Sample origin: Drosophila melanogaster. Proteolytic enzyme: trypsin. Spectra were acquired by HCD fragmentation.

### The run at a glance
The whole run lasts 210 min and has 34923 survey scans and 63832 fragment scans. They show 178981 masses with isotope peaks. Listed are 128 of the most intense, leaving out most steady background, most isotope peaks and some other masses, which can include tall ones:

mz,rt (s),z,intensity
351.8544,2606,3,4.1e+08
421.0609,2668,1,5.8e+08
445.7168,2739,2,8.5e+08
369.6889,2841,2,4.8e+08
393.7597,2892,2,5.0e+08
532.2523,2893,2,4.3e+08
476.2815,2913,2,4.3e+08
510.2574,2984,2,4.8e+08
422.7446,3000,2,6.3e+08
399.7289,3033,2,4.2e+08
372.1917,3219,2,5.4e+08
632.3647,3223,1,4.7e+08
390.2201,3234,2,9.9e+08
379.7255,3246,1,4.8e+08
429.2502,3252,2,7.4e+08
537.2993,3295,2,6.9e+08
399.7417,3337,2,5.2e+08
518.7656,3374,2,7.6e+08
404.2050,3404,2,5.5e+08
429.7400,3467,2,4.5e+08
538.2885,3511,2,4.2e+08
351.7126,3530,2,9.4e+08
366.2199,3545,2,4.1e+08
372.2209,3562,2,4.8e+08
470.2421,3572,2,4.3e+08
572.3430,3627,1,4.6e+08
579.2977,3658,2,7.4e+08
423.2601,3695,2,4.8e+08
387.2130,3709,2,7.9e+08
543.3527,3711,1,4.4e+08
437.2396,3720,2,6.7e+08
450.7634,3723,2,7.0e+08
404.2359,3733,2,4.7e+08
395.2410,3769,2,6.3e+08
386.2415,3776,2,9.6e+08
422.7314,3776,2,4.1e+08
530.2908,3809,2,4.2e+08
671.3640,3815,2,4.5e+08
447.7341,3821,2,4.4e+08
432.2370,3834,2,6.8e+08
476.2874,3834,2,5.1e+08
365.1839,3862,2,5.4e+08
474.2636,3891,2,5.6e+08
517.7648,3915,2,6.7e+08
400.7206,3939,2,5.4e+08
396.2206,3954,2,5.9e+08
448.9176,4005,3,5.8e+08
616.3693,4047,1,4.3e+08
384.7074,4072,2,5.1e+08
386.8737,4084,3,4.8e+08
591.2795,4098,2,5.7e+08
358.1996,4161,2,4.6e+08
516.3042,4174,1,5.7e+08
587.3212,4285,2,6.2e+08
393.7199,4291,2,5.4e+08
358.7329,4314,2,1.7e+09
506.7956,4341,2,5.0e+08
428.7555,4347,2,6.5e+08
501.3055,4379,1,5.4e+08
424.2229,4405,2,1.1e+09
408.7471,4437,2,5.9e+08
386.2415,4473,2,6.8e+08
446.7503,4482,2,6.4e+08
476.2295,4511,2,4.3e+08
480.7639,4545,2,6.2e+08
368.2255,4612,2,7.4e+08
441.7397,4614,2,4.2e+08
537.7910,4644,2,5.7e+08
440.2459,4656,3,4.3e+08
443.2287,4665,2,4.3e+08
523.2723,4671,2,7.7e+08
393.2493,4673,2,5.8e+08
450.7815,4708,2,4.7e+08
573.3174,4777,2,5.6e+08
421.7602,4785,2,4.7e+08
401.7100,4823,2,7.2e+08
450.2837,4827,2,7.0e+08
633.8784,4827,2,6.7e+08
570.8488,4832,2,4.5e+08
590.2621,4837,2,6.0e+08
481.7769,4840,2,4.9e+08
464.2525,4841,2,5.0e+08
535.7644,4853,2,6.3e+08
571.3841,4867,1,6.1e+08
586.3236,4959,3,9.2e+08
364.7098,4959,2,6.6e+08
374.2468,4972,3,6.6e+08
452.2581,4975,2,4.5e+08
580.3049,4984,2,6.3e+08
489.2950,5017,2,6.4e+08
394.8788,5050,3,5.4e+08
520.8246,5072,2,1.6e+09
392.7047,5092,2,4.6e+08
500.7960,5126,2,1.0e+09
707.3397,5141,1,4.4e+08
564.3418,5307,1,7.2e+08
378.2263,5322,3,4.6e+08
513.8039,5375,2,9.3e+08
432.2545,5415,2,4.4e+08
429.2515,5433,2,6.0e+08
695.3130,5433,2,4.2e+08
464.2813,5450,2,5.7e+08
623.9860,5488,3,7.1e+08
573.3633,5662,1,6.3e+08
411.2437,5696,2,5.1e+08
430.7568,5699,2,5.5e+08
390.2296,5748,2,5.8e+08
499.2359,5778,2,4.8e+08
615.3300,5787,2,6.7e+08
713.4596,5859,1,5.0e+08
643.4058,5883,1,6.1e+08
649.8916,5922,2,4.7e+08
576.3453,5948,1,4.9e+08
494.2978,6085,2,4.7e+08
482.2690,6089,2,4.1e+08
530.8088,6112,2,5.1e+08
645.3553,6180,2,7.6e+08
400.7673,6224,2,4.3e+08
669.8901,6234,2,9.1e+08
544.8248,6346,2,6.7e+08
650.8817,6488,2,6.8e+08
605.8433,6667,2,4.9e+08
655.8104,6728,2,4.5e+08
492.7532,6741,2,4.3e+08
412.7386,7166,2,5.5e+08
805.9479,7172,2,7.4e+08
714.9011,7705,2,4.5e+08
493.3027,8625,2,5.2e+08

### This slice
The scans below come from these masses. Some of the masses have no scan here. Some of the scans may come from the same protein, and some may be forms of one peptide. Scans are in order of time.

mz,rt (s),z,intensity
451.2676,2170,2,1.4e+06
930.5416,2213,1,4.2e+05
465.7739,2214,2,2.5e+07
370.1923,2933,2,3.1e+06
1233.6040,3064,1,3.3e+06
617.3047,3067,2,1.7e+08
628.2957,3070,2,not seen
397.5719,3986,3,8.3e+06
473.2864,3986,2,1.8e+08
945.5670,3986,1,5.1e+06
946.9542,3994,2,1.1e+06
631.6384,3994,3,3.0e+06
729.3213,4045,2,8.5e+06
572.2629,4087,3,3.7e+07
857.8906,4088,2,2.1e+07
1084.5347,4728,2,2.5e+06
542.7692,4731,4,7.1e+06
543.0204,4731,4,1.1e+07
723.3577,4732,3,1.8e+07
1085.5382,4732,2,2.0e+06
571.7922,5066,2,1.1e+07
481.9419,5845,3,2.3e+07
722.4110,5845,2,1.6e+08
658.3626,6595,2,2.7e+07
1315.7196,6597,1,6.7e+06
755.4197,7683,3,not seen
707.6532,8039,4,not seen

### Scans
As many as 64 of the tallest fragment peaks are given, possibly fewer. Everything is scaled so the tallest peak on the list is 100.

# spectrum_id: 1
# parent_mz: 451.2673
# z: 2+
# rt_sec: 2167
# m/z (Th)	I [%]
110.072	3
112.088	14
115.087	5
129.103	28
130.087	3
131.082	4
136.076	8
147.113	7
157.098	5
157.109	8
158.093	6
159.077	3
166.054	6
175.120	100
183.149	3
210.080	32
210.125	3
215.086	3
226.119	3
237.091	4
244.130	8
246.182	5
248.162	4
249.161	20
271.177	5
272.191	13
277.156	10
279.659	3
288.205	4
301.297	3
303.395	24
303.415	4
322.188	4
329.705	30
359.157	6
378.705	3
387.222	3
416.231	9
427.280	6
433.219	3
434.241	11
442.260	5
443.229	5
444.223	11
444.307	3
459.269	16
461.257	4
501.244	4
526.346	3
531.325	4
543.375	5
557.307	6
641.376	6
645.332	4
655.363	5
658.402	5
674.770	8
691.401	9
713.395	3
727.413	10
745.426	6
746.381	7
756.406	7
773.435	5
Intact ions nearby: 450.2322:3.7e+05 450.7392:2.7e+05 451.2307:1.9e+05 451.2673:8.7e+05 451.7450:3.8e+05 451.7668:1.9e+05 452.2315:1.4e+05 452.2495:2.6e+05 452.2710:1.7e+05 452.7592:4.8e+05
Likeliest peptide: KDDVLRR
Confidence: 0.98
Next best: none
Source protein: Heat shock protein 60A (Hsp60A, O02649)
Labelled peaks:
175.120: y1
444.307: y3
543.375: y4
272.191: y4^2
658.402: y5
329.705: y5^2
773.435: y6
387.222: y6^2
244.130: b2
359.157: b3
727.413: b6
157.109: y1-18
158.093: y1-17
427.280: y3-17
526.346: y4-17
641.376: y5-17
756.406: y6-17
378.705: y6-17^2
226.119: b2-18
277.156: b5-18^2
442.260: precursor-18^2
112.088: R-17 immonium

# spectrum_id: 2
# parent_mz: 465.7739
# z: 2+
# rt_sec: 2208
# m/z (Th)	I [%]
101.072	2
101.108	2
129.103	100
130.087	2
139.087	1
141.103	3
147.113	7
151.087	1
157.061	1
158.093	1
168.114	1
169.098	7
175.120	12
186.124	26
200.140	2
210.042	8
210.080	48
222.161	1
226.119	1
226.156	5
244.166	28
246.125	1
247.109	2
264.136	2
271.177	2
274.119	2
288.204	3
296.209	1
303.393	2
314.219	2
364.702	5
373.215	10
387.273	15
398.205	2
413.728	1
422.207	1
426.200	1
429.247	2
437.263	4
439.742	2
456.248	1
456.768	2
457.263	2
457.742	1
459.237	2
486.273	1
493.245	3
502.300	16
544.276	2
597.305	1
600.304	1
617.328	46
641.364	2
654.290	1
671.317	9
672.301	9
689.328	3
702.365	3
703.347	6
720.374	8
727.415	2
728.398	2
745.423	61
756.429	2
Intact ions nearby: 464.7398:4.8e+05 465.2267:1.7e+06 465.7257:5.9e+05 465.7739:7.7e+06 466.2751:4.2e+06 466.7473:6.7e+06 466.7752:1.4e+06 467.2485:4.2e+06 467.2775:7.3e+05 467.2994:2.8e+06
Likeliest peptide: GKKDDVLR
Confidence: 0.99
Next best: none
Source protein: Heat shock protein 60A (Hsp60A, O02649)
Labelled peaks:
175.120: y1
288.204: y2
387.273: y3
502.300: y4
617.328: y5
745.423: y6
373.215: y6^2
437.263: y7^2
186.124: b2
314.219: b3
429.247: b4
544.276: b5
756.429: b7
158.093: y1-17
271.177: y2-17
600.304: y5-17
727.415: y6-18
728.398: y6-17
364.702: y6-17^2
168.114: b2-18
169.098: b2-17
296.209: b3-18
456.768: precursor-18^2
457.263: precursor-17^2
101.108: K immonium

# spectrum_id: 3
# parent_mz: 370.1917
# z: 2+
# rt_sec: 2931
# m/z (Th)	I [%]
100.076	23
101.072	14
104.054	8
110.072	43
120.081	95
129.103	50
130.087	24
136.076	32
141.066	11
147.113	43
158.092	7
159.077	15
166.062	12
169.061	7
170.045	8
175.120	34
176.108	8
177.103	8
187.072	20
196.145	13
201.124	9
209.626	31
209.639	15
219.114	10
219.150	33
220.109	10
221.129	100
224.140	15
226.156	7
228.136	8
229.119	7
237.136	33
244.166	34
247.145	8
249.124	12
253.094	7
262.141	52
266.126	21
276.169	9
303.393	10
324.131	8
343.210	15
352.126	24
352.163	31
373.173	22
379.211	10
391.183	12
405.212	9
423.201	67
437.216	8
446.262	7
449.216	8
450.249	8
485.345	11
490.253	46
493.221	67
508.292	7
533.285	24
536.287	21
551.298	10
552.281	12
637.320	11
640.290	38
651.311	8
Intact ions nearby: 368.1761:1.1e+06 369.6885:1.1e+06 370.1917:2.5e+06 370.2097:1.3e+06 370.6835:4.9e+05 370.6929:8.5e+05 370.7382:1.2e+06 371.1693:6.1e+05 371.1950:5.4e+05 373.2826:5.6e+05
Likeliest peptide: VHDALNA
Confidence: 0.80
Next best: anything else (0.20)
Source protein: Heat shock protein 60A (Hsp60A, O02649), if the peptide is right
Labelled peaks:
237.136: b2
352.163: b3
423.201: b4
536.287: b5
187.072: y2-17
110.072: H immonium

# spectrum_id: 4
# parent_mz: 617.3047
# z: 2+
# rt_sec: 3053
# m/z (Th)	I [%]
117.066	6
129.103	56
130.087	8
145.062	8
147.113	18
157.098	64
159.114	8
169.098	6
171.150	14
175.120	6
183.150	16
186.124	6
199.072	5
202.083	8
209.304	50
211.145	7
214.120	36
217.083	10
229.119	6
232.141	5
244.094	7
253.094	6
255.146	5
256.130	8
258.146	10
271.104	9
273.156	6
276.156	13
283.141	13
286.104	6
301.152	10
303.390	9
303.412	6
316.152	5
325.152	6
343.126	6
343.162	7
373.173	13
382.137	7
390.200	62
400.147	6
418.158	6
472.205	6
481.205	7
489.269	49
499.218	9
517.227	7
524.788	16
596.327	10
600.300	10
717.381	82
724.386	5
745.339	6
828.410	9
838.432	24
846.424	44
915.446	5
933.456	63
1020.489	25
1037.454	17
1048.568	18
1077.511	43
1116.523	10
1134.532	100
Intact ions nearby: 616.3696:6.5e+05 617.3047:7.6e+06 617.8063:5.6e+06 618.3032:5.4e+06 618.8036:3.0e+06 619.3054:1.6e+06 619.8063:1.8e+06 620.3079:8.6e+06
Likeliest peptide: VGGSSEVEVNEK
Confidence: 0.99
Next best: none
Source protein: Heat shock protein 60A (Hsp60A, O02649)
Labelled peaks:
147.113: y1
276.156: y2
390.200: y3
489.269: y4
717.381: y6
846.424: y7
933.456: y8
1020.489: y9
1077.511: y10
1134.532: y11
157.098: b2
214.120: b3
301.152: b4
517.227: b6
745.339: b8
130.087: y1-17
258.146: y2-18
373.173: y3-17
600.300: y5-18
828.410: y7-18
915.446: y8-18
1116.523: y11-18
283.141: b4-18
499.218: b6-18
129.103: a2
186.124: a3
273.156: a4
117.066: int(GS-28)
145.062: int(GS)
199.072: int(SE-18)
202.083: int(GGS)
217.083: int(SE)
229.119: int(EV)
244.094: int(NE)
316.152: int(SEV)
325.152: int(EVN-18)
343.162: int(EVN)
472.205: int(EVNE)

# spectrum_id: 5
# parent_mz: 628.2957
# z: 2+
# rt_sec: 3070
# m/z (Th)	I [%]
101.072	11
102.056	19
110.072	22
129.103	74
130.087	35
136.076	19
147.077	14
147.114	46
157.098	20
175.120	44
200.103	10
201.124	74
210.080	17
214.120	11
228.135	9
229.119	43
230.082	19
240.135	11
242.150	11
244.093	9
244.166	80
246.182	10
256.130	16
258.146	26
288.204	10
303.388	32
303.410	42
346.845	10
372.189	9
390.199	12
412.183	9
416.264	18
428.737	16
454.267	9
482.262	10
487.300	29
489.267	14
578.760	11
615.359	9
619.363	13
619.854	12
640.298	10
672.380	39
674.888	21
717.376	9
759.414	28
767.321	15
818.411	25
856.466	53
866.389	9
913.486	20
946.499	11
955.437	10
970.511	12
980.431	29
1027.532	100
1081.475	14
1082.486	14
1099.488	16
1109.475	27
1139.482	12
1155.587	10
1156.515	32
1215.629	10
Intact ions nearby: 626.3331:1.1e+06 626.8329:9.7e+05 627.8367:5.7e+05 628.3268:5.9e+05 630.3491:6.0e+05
Against scan 4, this peptide measures about 21.98 Da heavier. Recurring here: scan 4's b2, b3, y1, y3 and y4. Moved by the same mass: scan 4's b8 to 767.321, y8 to 955.437, y10 to 1099.488, y11 to 1156.515.
Likeliest peptide: VGGSSEVEVNEK plus a sodium ion in place of a proton (+21.982 Da), site not determined
Confidence: 0.90
Next best: none
Source protein: Heat shock protein 60A (Hsp60A, O02649)
Labelled peaks:
147.114: y1
390.199: y3
489.267: y4
640.298: y5
955.437: y8
1099.488: y10
1156.515: y11
578.760: y11^2
157.098: b2
214.120: b3
767.321: b8
866.389: b9
980.431: b10
1109.475: b11
130.087: y1-17
258.146: y2-18
372.189: y3-18
1081.475: y10-18
1139.482: y11-17
129.103: a2
102.056: E immonium
1082.486: y10-18 M+1

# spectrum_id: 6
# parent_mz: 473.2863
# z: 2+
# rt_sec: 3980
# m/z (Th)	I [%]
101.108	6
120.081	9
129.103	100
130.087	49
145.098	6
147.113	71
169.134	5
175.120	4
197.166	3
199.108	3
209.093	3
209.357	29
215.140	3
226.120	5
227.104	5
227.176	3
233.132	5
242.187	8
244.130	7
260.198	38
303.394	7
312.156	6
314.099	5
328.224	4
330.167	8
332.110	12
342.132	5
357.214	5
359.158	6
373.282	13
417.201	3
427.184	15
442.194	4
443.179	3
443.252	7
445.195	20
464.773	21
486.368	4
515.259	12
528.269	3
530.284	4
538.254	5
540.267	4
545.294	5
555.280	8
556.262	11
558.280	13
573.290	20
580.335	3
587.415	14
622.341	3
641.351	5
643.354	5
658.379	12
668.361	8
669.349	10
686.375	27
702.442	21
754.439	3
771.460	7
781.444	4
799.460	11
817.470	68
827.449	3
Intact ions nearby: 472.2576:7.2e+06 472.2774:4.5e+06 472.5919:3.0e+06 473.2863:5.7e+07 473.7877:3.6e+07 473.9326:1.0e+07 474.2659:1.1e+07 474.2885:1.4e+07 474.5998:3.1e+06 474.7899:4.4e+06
Likeliest peptide: KDDTLLLK
Confidence: 0.99
Next best: none
Source protein: Heat shock protein 60A (Hsp60A, O02649)
Labelled peaks:
147.113: y1
260.198: y2
373.282: y3
486.368: y4
587.415: y5
702.442: y6
817.470: y7
244.130: b2
359.158: b3
573.290: b5
686.375: b6
799.460: b7
129.103: y1-18
130.087: y1-17
242.187: y2-18
226.120: b2-18
227.104: b2-17
342.132: b3-17
442.194: b4-18
443.179: b4-17
555.280: b5-18
556.262: b5-17
668.361: b6-18
669.349: b6-17
781.444: b7-18
101.108: a1
545.294: a5
658.379: a6
771.460: a7
464.773: precursor-17^2
215.140: int(TL)
227.176: int(LL)
312.156: int(DTL-18)
314.099: int(DDT-18)
328.224: int(TLL)
330.167: int(DTL)
332.110: int(DDT)
443.252: int(DTLL)
445.195: int(DDTL)

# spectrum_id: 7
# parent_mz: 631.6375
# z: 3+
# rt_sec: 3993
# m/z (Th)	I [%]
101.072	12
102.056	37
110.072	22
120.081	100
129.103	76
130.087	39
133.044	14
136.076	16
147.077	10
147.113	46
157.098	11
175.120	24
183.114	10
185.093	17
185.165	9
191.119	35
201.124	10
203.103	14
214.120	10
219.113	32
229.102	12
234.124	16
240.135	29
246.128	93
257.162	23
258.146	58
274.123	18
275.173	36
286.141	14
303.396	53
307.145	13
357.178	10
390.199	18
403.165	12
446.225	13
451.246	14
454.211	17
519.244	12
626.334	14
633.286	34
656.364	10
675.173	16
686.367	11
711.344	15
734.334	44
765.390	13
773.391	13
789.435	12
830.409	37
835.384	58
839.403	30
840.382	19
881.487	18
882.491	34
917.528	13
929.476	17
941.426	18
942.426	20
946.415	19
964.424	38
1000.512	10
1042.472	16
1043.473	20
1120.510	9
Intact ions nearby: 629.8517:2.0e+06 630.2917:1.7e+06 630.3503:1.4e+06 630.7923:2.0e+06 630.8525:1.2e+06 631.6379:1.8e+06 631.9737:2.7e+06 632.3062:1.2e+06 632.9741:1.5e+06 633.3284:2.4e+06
Likeliest peptide: C[Carbamidomethyl]IEKLEGVETTNEDQK
Confidence: 0.99
Next best: none
Source protein: Heat shock protein 60A (Hsp60A, O02649)
Labelled peaks:
147.113: y1
275.173: y2
390.199: y3
519.244: y4
633.286: y5
734.334: y6
835.384: y7
964.424: y8
1120.510: y10
274.123: b2
403.165: b3
773.391: b6
830.409: b7
929.476: b8
129.103: y1-18
130.087: y1-17
257.162: y2-18
258.146: y2-17
946.415: y8-18
626.334: b5-18
133.044: a1
246.128: a2
157.098: int(GV)
185.093: int(TT-18)
203.103: int(TT)
286.141: int(EGV)
101.072: Q immonium
102.056: E immonium

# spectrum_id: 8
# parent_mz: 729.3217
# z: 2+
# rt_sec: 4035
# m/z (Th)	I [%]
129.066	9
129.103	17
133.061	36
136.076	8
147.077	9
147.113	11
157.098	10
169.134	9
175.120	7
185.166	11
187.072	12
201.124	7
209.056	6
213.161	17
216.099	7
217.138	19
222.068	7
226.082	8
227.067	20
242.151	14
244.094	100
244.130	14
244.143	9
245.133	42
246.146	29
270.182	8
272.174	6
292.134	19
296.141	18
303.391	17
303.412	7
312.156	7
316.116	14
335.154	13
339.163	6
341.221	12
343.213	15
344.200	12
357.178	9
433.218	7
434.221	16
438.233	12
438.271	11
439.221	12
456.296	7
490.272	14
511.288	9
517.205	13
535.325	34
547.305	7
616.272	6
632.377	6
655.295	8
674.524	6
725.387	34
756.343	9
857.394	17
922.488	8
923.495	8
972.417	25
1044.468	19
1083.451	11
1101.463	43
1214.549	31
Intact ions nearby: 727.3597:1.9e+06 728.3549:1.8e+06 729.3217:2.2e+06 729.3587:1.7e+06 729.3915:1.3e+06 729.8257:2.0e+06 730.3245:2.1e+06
Likeliest peptide: DQIEDTTSEYEK
Confidence: 0.99
Next best: none
Source protein: Heat shock protein 60A (Hsp60A, O02649)
Labelled peaks:
147.113: y1
439.221: y3
655.295: y5
756.343: y6
857.394: y7
972.417: y8
1101.463: y9
1214.549: y10
244.094: b2
357.178: b3
129.103: y1-18
1083.451: y9-18
226.082: b2-18
227.067: b2-17
216.099: a2
136.076: Y immonium

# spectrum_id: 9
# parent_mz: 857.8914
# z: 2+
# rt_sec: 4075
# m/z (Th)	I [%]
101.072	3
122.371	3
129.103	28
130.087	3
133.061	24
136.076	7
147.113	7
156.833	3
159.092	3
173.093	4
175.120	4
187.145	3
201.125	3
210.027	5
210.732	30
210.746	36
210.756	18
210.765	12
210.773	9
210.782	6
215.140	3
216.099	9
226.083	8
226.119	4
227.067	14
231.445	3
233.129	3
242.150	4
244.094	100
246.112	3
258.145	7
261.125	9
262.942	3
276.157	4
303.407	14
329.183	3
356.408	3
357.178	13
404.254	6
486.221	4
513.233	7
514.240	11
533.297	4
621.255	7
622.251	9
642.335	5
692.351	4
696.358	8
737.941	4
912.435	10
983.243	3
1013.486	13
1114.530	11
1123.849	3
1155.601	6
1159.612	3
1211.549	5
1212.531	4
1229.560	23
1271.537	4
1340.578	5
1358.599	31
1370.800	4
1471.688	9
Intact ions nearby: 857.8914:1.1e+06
Compared with scan 8, this peptide measures about 257.14 Da heavier. The peaks in common include that scan's b2, b3 and y1. Moved by the same mass: scan 8's y3 to 696.358 (y5 here), y5 to 912.435 (y7 here), y6 to 1013.486 (y8 here), y7 to 1114.530 (y9 here), y8 to 1229.560 (y10 here).
Likeliest peptide: DQIEDTTSEYEKEK
Confidence: 0.99
Next best: none
Source protein: Heat shock protein 60A (Hsp60A, O02649)
Labelled peaks:
147.113: y1
276.157: y2
404.254: y3
533.297: y4
696.358: y5
912.435: y7
1013.486: y8
1114.530: y9
1229.560: y10
1358.599: y11
1471.688: y12
244.094: b2
357.178: b3
486.221: b4
129.103: y1-18
130.087: y1-17
258.145: y2-18
1211.549: y10-18
1212.531: y10-17
226.083: b2-18
227.067: b2-17
216.099: a2
329.183: a3
242.150: int(QI)
101.072: Q immonium
136.076: Y immonium

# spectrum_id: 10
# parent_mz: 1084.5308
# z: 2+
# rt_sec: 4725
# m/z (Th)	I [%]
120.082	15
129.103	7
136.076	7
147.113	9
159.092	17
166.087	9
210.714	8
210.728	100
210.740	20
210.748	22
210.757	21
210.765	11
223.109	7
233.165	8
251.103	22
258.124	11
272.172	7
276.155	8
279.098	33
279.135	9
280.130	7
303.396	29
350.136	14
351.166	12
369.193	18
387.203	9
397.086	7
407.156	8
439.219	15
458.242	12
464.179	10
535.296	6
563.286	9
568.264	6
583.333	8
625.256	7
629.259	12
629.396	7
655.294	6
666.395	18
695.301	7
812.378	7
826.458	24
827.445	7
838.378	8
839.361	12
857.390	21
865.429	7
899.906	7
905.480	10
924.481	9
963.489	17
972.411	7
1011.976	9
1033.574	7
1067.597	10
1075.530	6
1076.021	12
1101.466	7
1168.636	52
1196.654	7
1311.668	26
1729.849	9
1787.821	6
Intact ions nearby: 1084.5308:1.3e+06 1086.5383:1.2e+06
Against scan 8, this peptide measures about 710.42 Da heavier. Shared peaks include scan 8's y1, y3, y5, y7, y8 and y9. Shifted by that mass: scan 8's b3 to 1067.597 (b9 here).
Likeliest peptide: RANQIKDQIEDTTSEYEK
Confidence: 0.99
Next best: none
Source protein: Heat shock protein 60A (Hsp60A, O02649)
Labelled peaks:
147.113: y1
276.155: y2
439.219: y3
568.264: y4
655.294: y5
857.390: y7
972.411: y8
1101.466: y9
583.333: b5
826.458: b7
1067.597: b9
1196.654: b10
1311.668: b11
1729.849: b15
865.429: b15^2
129.103: y1-18
1075.530: precursor-18^2
1076.021: precursor-17^2
136.076: Y immonium

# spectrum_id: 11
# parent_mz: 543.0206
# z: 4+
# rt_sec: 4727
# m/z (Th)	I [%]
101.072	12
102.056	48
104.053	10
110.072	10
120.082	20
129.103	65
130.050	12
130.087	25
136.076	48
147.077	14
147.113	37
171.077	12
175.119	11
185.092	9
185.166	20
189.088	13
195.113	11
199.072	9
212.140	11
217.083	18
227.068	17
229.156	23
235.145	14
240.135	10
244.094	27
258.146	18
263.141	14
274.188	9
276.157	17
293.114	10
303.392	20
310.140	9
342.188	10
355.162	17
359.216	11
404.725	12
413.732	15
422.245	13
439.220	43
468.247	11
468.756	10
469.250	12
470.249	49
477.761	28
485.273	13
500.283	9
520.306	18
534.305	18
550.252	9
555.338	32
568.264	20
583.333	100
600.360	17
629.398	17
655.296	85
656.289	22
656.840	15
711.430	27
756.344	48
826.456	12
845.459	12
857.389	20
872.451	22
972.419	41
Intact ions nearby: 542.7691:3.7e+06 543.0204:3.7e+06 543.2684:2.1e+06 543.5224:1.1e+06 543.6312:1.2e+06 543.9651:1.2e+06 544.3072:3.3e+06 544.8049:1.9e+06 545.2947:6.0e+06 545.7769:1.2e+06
Likeliest peptide: RANQIKDQIEDTTSEYEK at M+1
Confidence: 0.99
Next best: none
Source protein: Heat shock protein 60A (Hsp60A, O02649)
Labelled peaks:
147.113: y1
276.157: y2
439.220: y3
568.264: y4
655.296: y5
756.344: y6
857.389: y7
972.419: y8
342.188: b3
470.249: b4
583.333: b5
711.430: b6
826.456: b7
413.732: b7^2
477.761: b8^2
534.305: b9^2
129.103: y1-18
130.087: y1-17
258.146: y2-18
550.252: y4-18
404.725: b7-18^2
468.756: b8-18^2
469.250: b8-17^2
555.338: a5
171.077: int(TS-18)
189.088: int(TS)
199.072: int(DT-18)
217.083: int(DT)
244.094: int(DQ)
293.114: int(EY)
485.273: int(QIKD)
101.072: Q immonium
102.056: E immonium
136.076: Y immonium

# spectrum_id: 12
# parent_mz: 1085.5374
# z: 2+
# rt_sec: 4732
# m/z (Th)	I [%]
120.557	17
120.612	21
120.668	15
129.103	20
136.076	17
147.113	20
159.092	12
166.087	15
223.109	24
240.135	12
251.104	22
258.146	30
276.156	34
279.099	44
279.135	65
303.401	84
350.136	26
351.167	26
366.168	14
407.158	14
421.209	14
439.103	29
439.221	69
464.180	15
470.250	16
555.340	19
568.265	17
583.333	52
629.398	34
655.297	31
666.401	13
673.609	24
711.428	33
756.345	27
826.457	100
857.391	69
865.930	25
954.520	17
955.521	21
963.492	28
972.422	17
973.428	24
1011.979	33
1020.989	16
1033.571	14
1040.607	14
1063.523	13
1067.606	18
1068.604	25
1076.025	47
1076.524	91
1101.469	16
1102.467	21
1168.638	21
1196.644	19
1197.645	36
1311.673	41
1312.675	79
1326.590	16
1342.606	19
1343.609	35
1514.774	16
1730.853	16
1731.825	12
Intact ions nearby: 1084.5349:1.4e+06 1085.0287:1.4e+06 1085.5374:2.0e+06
Likeliest peptide: RANQIKDQIEDTTSEYEK at M+2
Confidence: 0.99
Next best: none
Source protein: Heat shock protein 60A (Hsp60A, O02649)
Labelled peaks:
147.113: y1
276.156: y2
439.221: y3
568.265: y4
655.297: y5
756.345: y6
857.391: y7
972.422: y8
1101.469: y9
1342.606: y11
470.250: b4
583.333: b5
711.428: b6
826.457: b7
954.520: b8
1067.606: b9
1196.644: b10
1311.673: b11
129.103: y1-18
258.146: y2-18
421.209: y3-18
555.340: a5
1076.025: precursor-17^2
136.076: Y immonium
955.521: b8 M+1
973.428: y8 M+1
1068.604: b9 M+1
1076.524: precursor-17^2 M+1
1102.467: y9 M+1
1197.645: b10 M+1
1312.675: b11 M+1
1343.609: y11 M+1

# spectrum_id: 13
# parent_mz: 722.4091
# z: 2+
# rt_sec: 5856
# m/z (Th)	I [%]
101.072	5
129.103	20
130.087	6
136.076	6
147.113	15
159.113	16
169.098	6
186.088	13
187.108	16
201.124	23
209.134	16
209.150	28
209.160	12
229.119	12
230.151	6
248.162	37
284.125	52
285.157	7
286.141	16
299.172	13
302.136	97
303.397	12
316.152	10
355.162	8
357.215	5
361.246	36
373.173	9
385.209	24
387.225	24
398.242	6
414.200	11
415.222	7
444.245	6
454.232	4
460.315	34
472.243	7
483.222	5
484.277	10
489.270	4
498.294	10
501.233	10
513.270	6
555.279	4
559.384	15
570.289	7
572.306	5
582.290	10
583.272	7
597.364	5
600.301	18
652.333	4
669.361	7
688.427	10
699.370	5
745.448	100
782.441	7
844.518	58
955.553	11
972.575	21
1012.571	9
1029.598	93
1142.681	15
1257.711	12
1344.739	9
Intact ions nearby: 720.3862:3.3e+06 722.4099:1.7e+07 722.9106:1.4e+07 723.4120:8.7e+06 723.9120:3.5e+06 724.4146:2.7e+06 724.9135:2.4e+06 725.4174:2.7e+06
Likeliest peptide: VSDLGQVGEVVITK
Confidence: 0.99
Next best: none
Source protein: Heat shock protein 60A (Hsp60A, O02649)
Labelled peaks:
147.113: y1
248.162: y2
361.246: y3
460.315: y4
559.384: y5
688.427: y6
745.448: y7
844.518: y8
972.575: y9
1029.598: y10
1142.681: y11
1257.711: y12
1344.739: y13
187.108: b2
302.136: b3
415.222: b4
472.243: b5
600.301: b6
699.370: b7
129.103: y1-18
130.087: y1-17
230.151: y2-18
955.553: y9-17
1012.571: y10-17
169.098: b2-18
284.125: b3-18
454.232: b5-18
582.290: b6-18
583.272: b6-17
159.113: a2
387.225: a4
444.245: a5
572.306: a6
186.088: int(GQ)
201.124: int(DL-28)
229.119: int(DL)
285.157: int(GQV)
286.141: int(DLG)
299.172: int(LGQ)
316.152: int(SDL)
373.173: int(SDLG)
385.209: int(VGEV)
398.242: int(LGQV)
414.200: int(DLGQ)
101.072: Q immonium

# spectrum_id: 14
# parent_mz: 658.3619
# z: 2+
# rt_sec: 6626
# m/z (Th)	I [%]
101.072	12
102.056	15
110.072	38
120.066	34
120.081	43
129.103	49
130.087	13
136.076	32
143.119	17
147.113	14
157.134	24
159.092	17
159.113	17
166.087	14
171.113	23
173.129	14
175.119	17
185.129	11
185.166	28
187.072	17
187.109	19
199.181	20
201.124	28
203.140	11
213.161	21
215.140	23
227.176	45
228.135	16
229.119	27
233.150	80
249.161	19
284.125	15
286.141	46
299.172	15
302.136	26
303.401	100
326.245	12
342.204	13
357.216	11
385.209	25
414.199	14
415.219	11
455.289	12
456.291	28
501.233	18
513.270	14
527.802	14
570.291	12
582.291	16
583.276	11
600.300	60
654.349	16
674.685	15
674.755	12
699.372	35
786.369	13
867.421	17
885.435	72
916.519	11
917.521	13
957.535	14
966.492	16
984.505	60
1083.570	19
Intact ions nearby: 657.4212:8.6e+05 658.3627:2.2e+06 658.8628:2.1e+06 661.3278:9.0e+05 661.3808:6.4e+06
Relative to scan 13, the neutral mass is about 128.09 Da lighter. Recurring here: scan 13's b2, b3, b4, b6 and b7. Shifted by that mass: that scan's y2 to 120.066 (y1 here), y3 to 233.150 (y2 here).
Likeliest peptide: VSDLGQVGEVVIT
Confidence: 0.99
Next best: none
Source protein: Heat shock protein 60A (Hsp60A, O02649)
Labelled peaks:
120.066: y1
233.150: y2
187.109: b2
302.136: b3
415.219: b4
600.300: b6
699.372: b7
885.435: b9
984.505: b10
1083.570: b11
102.056: y1-18
215.140: y2-18
284.125: b3-18
582.291: b6-18
583.276: b6-17
867.421: b9-18
966.492: b10-18
159.113: a2
286.141: int(DLG)
299.172: int(LGQ)
385.209: int(VGEV)
414.199: int(DLGQ)
101.072: Q immonium

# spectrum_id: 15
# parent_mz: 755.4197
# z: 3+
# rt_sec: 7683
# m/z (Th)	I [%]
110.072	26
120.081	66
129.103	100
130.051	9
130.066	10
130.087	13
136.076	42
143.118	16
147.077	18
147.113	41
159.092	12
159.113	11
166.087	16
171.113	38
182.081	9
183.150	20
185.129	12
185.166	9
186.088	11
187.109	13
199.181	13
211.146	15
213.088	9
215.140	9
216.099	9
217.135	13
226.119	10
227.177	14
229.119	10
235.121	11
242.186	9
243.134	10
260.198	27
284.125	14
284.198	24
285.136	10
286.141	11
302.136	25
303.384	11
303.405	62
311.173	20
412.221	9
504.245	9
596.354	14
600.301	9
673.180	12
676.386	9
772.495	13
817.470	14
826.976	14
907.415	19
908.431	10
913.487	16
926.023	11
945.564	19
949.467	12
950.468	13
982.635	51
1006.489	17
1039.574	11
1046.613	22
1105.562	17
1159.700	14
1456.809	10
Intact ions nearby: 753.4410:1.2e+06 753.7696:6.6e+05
Relative to scan 13, this peptide measures about 820.43 Da heavier. Recurring here: that scan's b2, b3, b6 and y1.
Likeliest peptide: VSDLGQVGEVVITKDDTLLLK and a sodium ion in place of a proton (+21.982 Da), position not fixed by the fragments
Confidence: 0.90
Next best: none
Source protein: Heat shock protein 60A (Hsp60A, O02649)
Labelled peaks:
147.113: y1
260.198: y2
817.470: y7
945.564: y8
1046.613: y9
1159.700: y10
1039.574: y19^2
187.109: b2
302.136: b3
600.301: b6
907.415: b9
1006.489: b10
1105.562: b11
129.103: y1-18
130.087: y1-17
242.186: y2-18
284.125: b3-18
159.113: a2
286.141: int(DLG)

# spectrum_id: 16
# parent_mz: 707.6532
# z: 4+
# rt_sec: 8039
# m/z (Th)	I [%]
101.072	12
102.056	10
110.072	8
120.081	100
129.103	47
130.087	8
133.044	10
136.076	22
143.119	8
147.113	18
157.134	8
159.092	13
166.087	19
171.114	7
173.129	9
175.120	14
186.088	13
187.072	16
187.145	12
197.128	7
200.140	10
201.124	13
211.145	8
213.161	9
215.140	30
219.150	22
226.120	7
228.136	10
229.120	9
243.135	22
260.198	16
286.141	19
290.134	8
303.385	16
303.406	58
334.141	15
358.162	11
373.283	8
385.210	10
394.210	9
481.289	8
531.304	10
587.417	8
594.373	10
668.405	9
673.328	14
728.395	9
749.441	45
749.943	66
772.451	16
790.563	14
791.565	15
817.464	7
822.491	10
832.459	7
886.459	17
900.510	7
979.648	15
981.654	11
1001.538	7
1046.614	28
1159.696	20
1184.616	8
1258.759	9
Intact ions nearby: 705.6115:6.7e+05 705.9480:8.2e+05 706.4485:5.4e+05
Likeliest peptide: LEDVKVSDLGQVGEVVITKDDTLLLK at M+1
Confidence: 0.99
Next best: none
Source protein: Heat shock protein 60A (Hsp60A, O02649)
Labelled peaks:
147.113: y1
260.198: y2
373.283: y3
187.145: y3^2
587.417: y5
817.464: y7
1046.614: y9
1159.696: y10
1258.759: y11
772.451: y14^2
243.135: b2
358.162: b3
886.459: b8
1184.616: b11
129.103: y1-18
130.087: y1-17
215.140: a2
286.141: int(DLG)
385.210: int(VGEV)
101.072: Q immonium
102.056: E immonium

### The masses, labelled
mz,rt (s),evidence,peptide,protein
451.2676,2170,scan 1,KDDVLRR,Hsp60A
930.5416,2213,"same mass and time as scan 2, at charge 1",GKKDDVLR,Hsp60A
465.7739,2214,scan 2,GKKDDVLR,Hsp60A
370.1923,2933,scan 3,VHDALNA (uncertain),"Hsp60A, if the peptide is right"
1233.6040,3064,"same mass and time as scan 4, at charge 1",VGGSSEVEVNEK,Hsp60A
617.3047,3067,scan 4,VGGSSEVEVNEK,Hsp60A
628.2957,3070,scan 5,VGGSSEVEVNEK with a sodium ion in place of a proton (+21.982 Da); the site is not settled,Hsp60A
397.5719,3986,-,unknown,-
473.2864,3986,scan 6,KDDTLLLK,Hsp60A
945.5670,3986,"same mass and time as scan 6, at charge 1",KDDTLLLK,Hsp60A
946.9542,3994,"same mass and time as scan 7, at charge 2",C[Carbamidomethyl]IEKLEGVETTNEDQK,Hsp60A
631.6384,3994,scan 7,C[Carbamidomethyl]IEKLEGVETTNEDQK,Hsp60A
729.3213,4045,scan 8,DQIEDTTSEYEK,Hsp60A
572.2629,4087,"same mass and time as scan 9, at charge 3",DQIEDTTSEYEKEK,Hsp60A
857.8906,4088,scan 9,DQIEDTTSEYEKEK,Hsp60A
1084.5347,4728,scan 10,RANQIKDQIEDTTSEYEK,Hsp60A
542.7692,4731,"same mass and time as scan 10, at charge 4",RANQIKDQIEDTTSEYEK,Hsp60A
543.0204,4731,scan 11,RANQIKDQIEDTTSEYEK at M+1,Hsp60A
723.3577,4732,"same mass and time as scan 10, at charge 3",RANQIKDQIEDTTSEYEK,Hsp60A
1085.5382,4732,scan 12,RANQIKDQIEDTTSEYEK at M+2,Hsp60A
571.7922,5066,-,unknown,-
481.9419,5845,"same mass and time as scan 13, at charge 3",VSDLGQVGEVVITK,Hsp60A
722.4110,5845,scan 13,VSDLGQVGEVVITK,Hsp60A
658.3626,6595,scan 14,VSDLGQVGEVVIT,Hsp60A
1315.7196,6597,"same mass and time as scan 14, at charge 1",VSDLGQVGEVVIT,Hsp60A
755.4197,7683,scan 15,VSDLGQVGEVVITKDDTLLLK with a sodium ion in place of a proton (+21.982 Da) (unlocalised),Hsp60A
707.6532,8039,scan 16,LEDVKVSDLGQVGEVVITKDDTLLLK at M+1,Hsp60A

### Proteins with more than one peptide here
- Scans 1, 2, 4, 5, 6, 7, 8, 9, 10, 11, 12, 13, 14, 15 and 16: 12 peptides of Heat shock protein 60A (Hsp60A, O02649). These scans cover residues 330-355, 358-385, 402-413 and 443-458 of its 573 residues. Scan 3 may belong here too.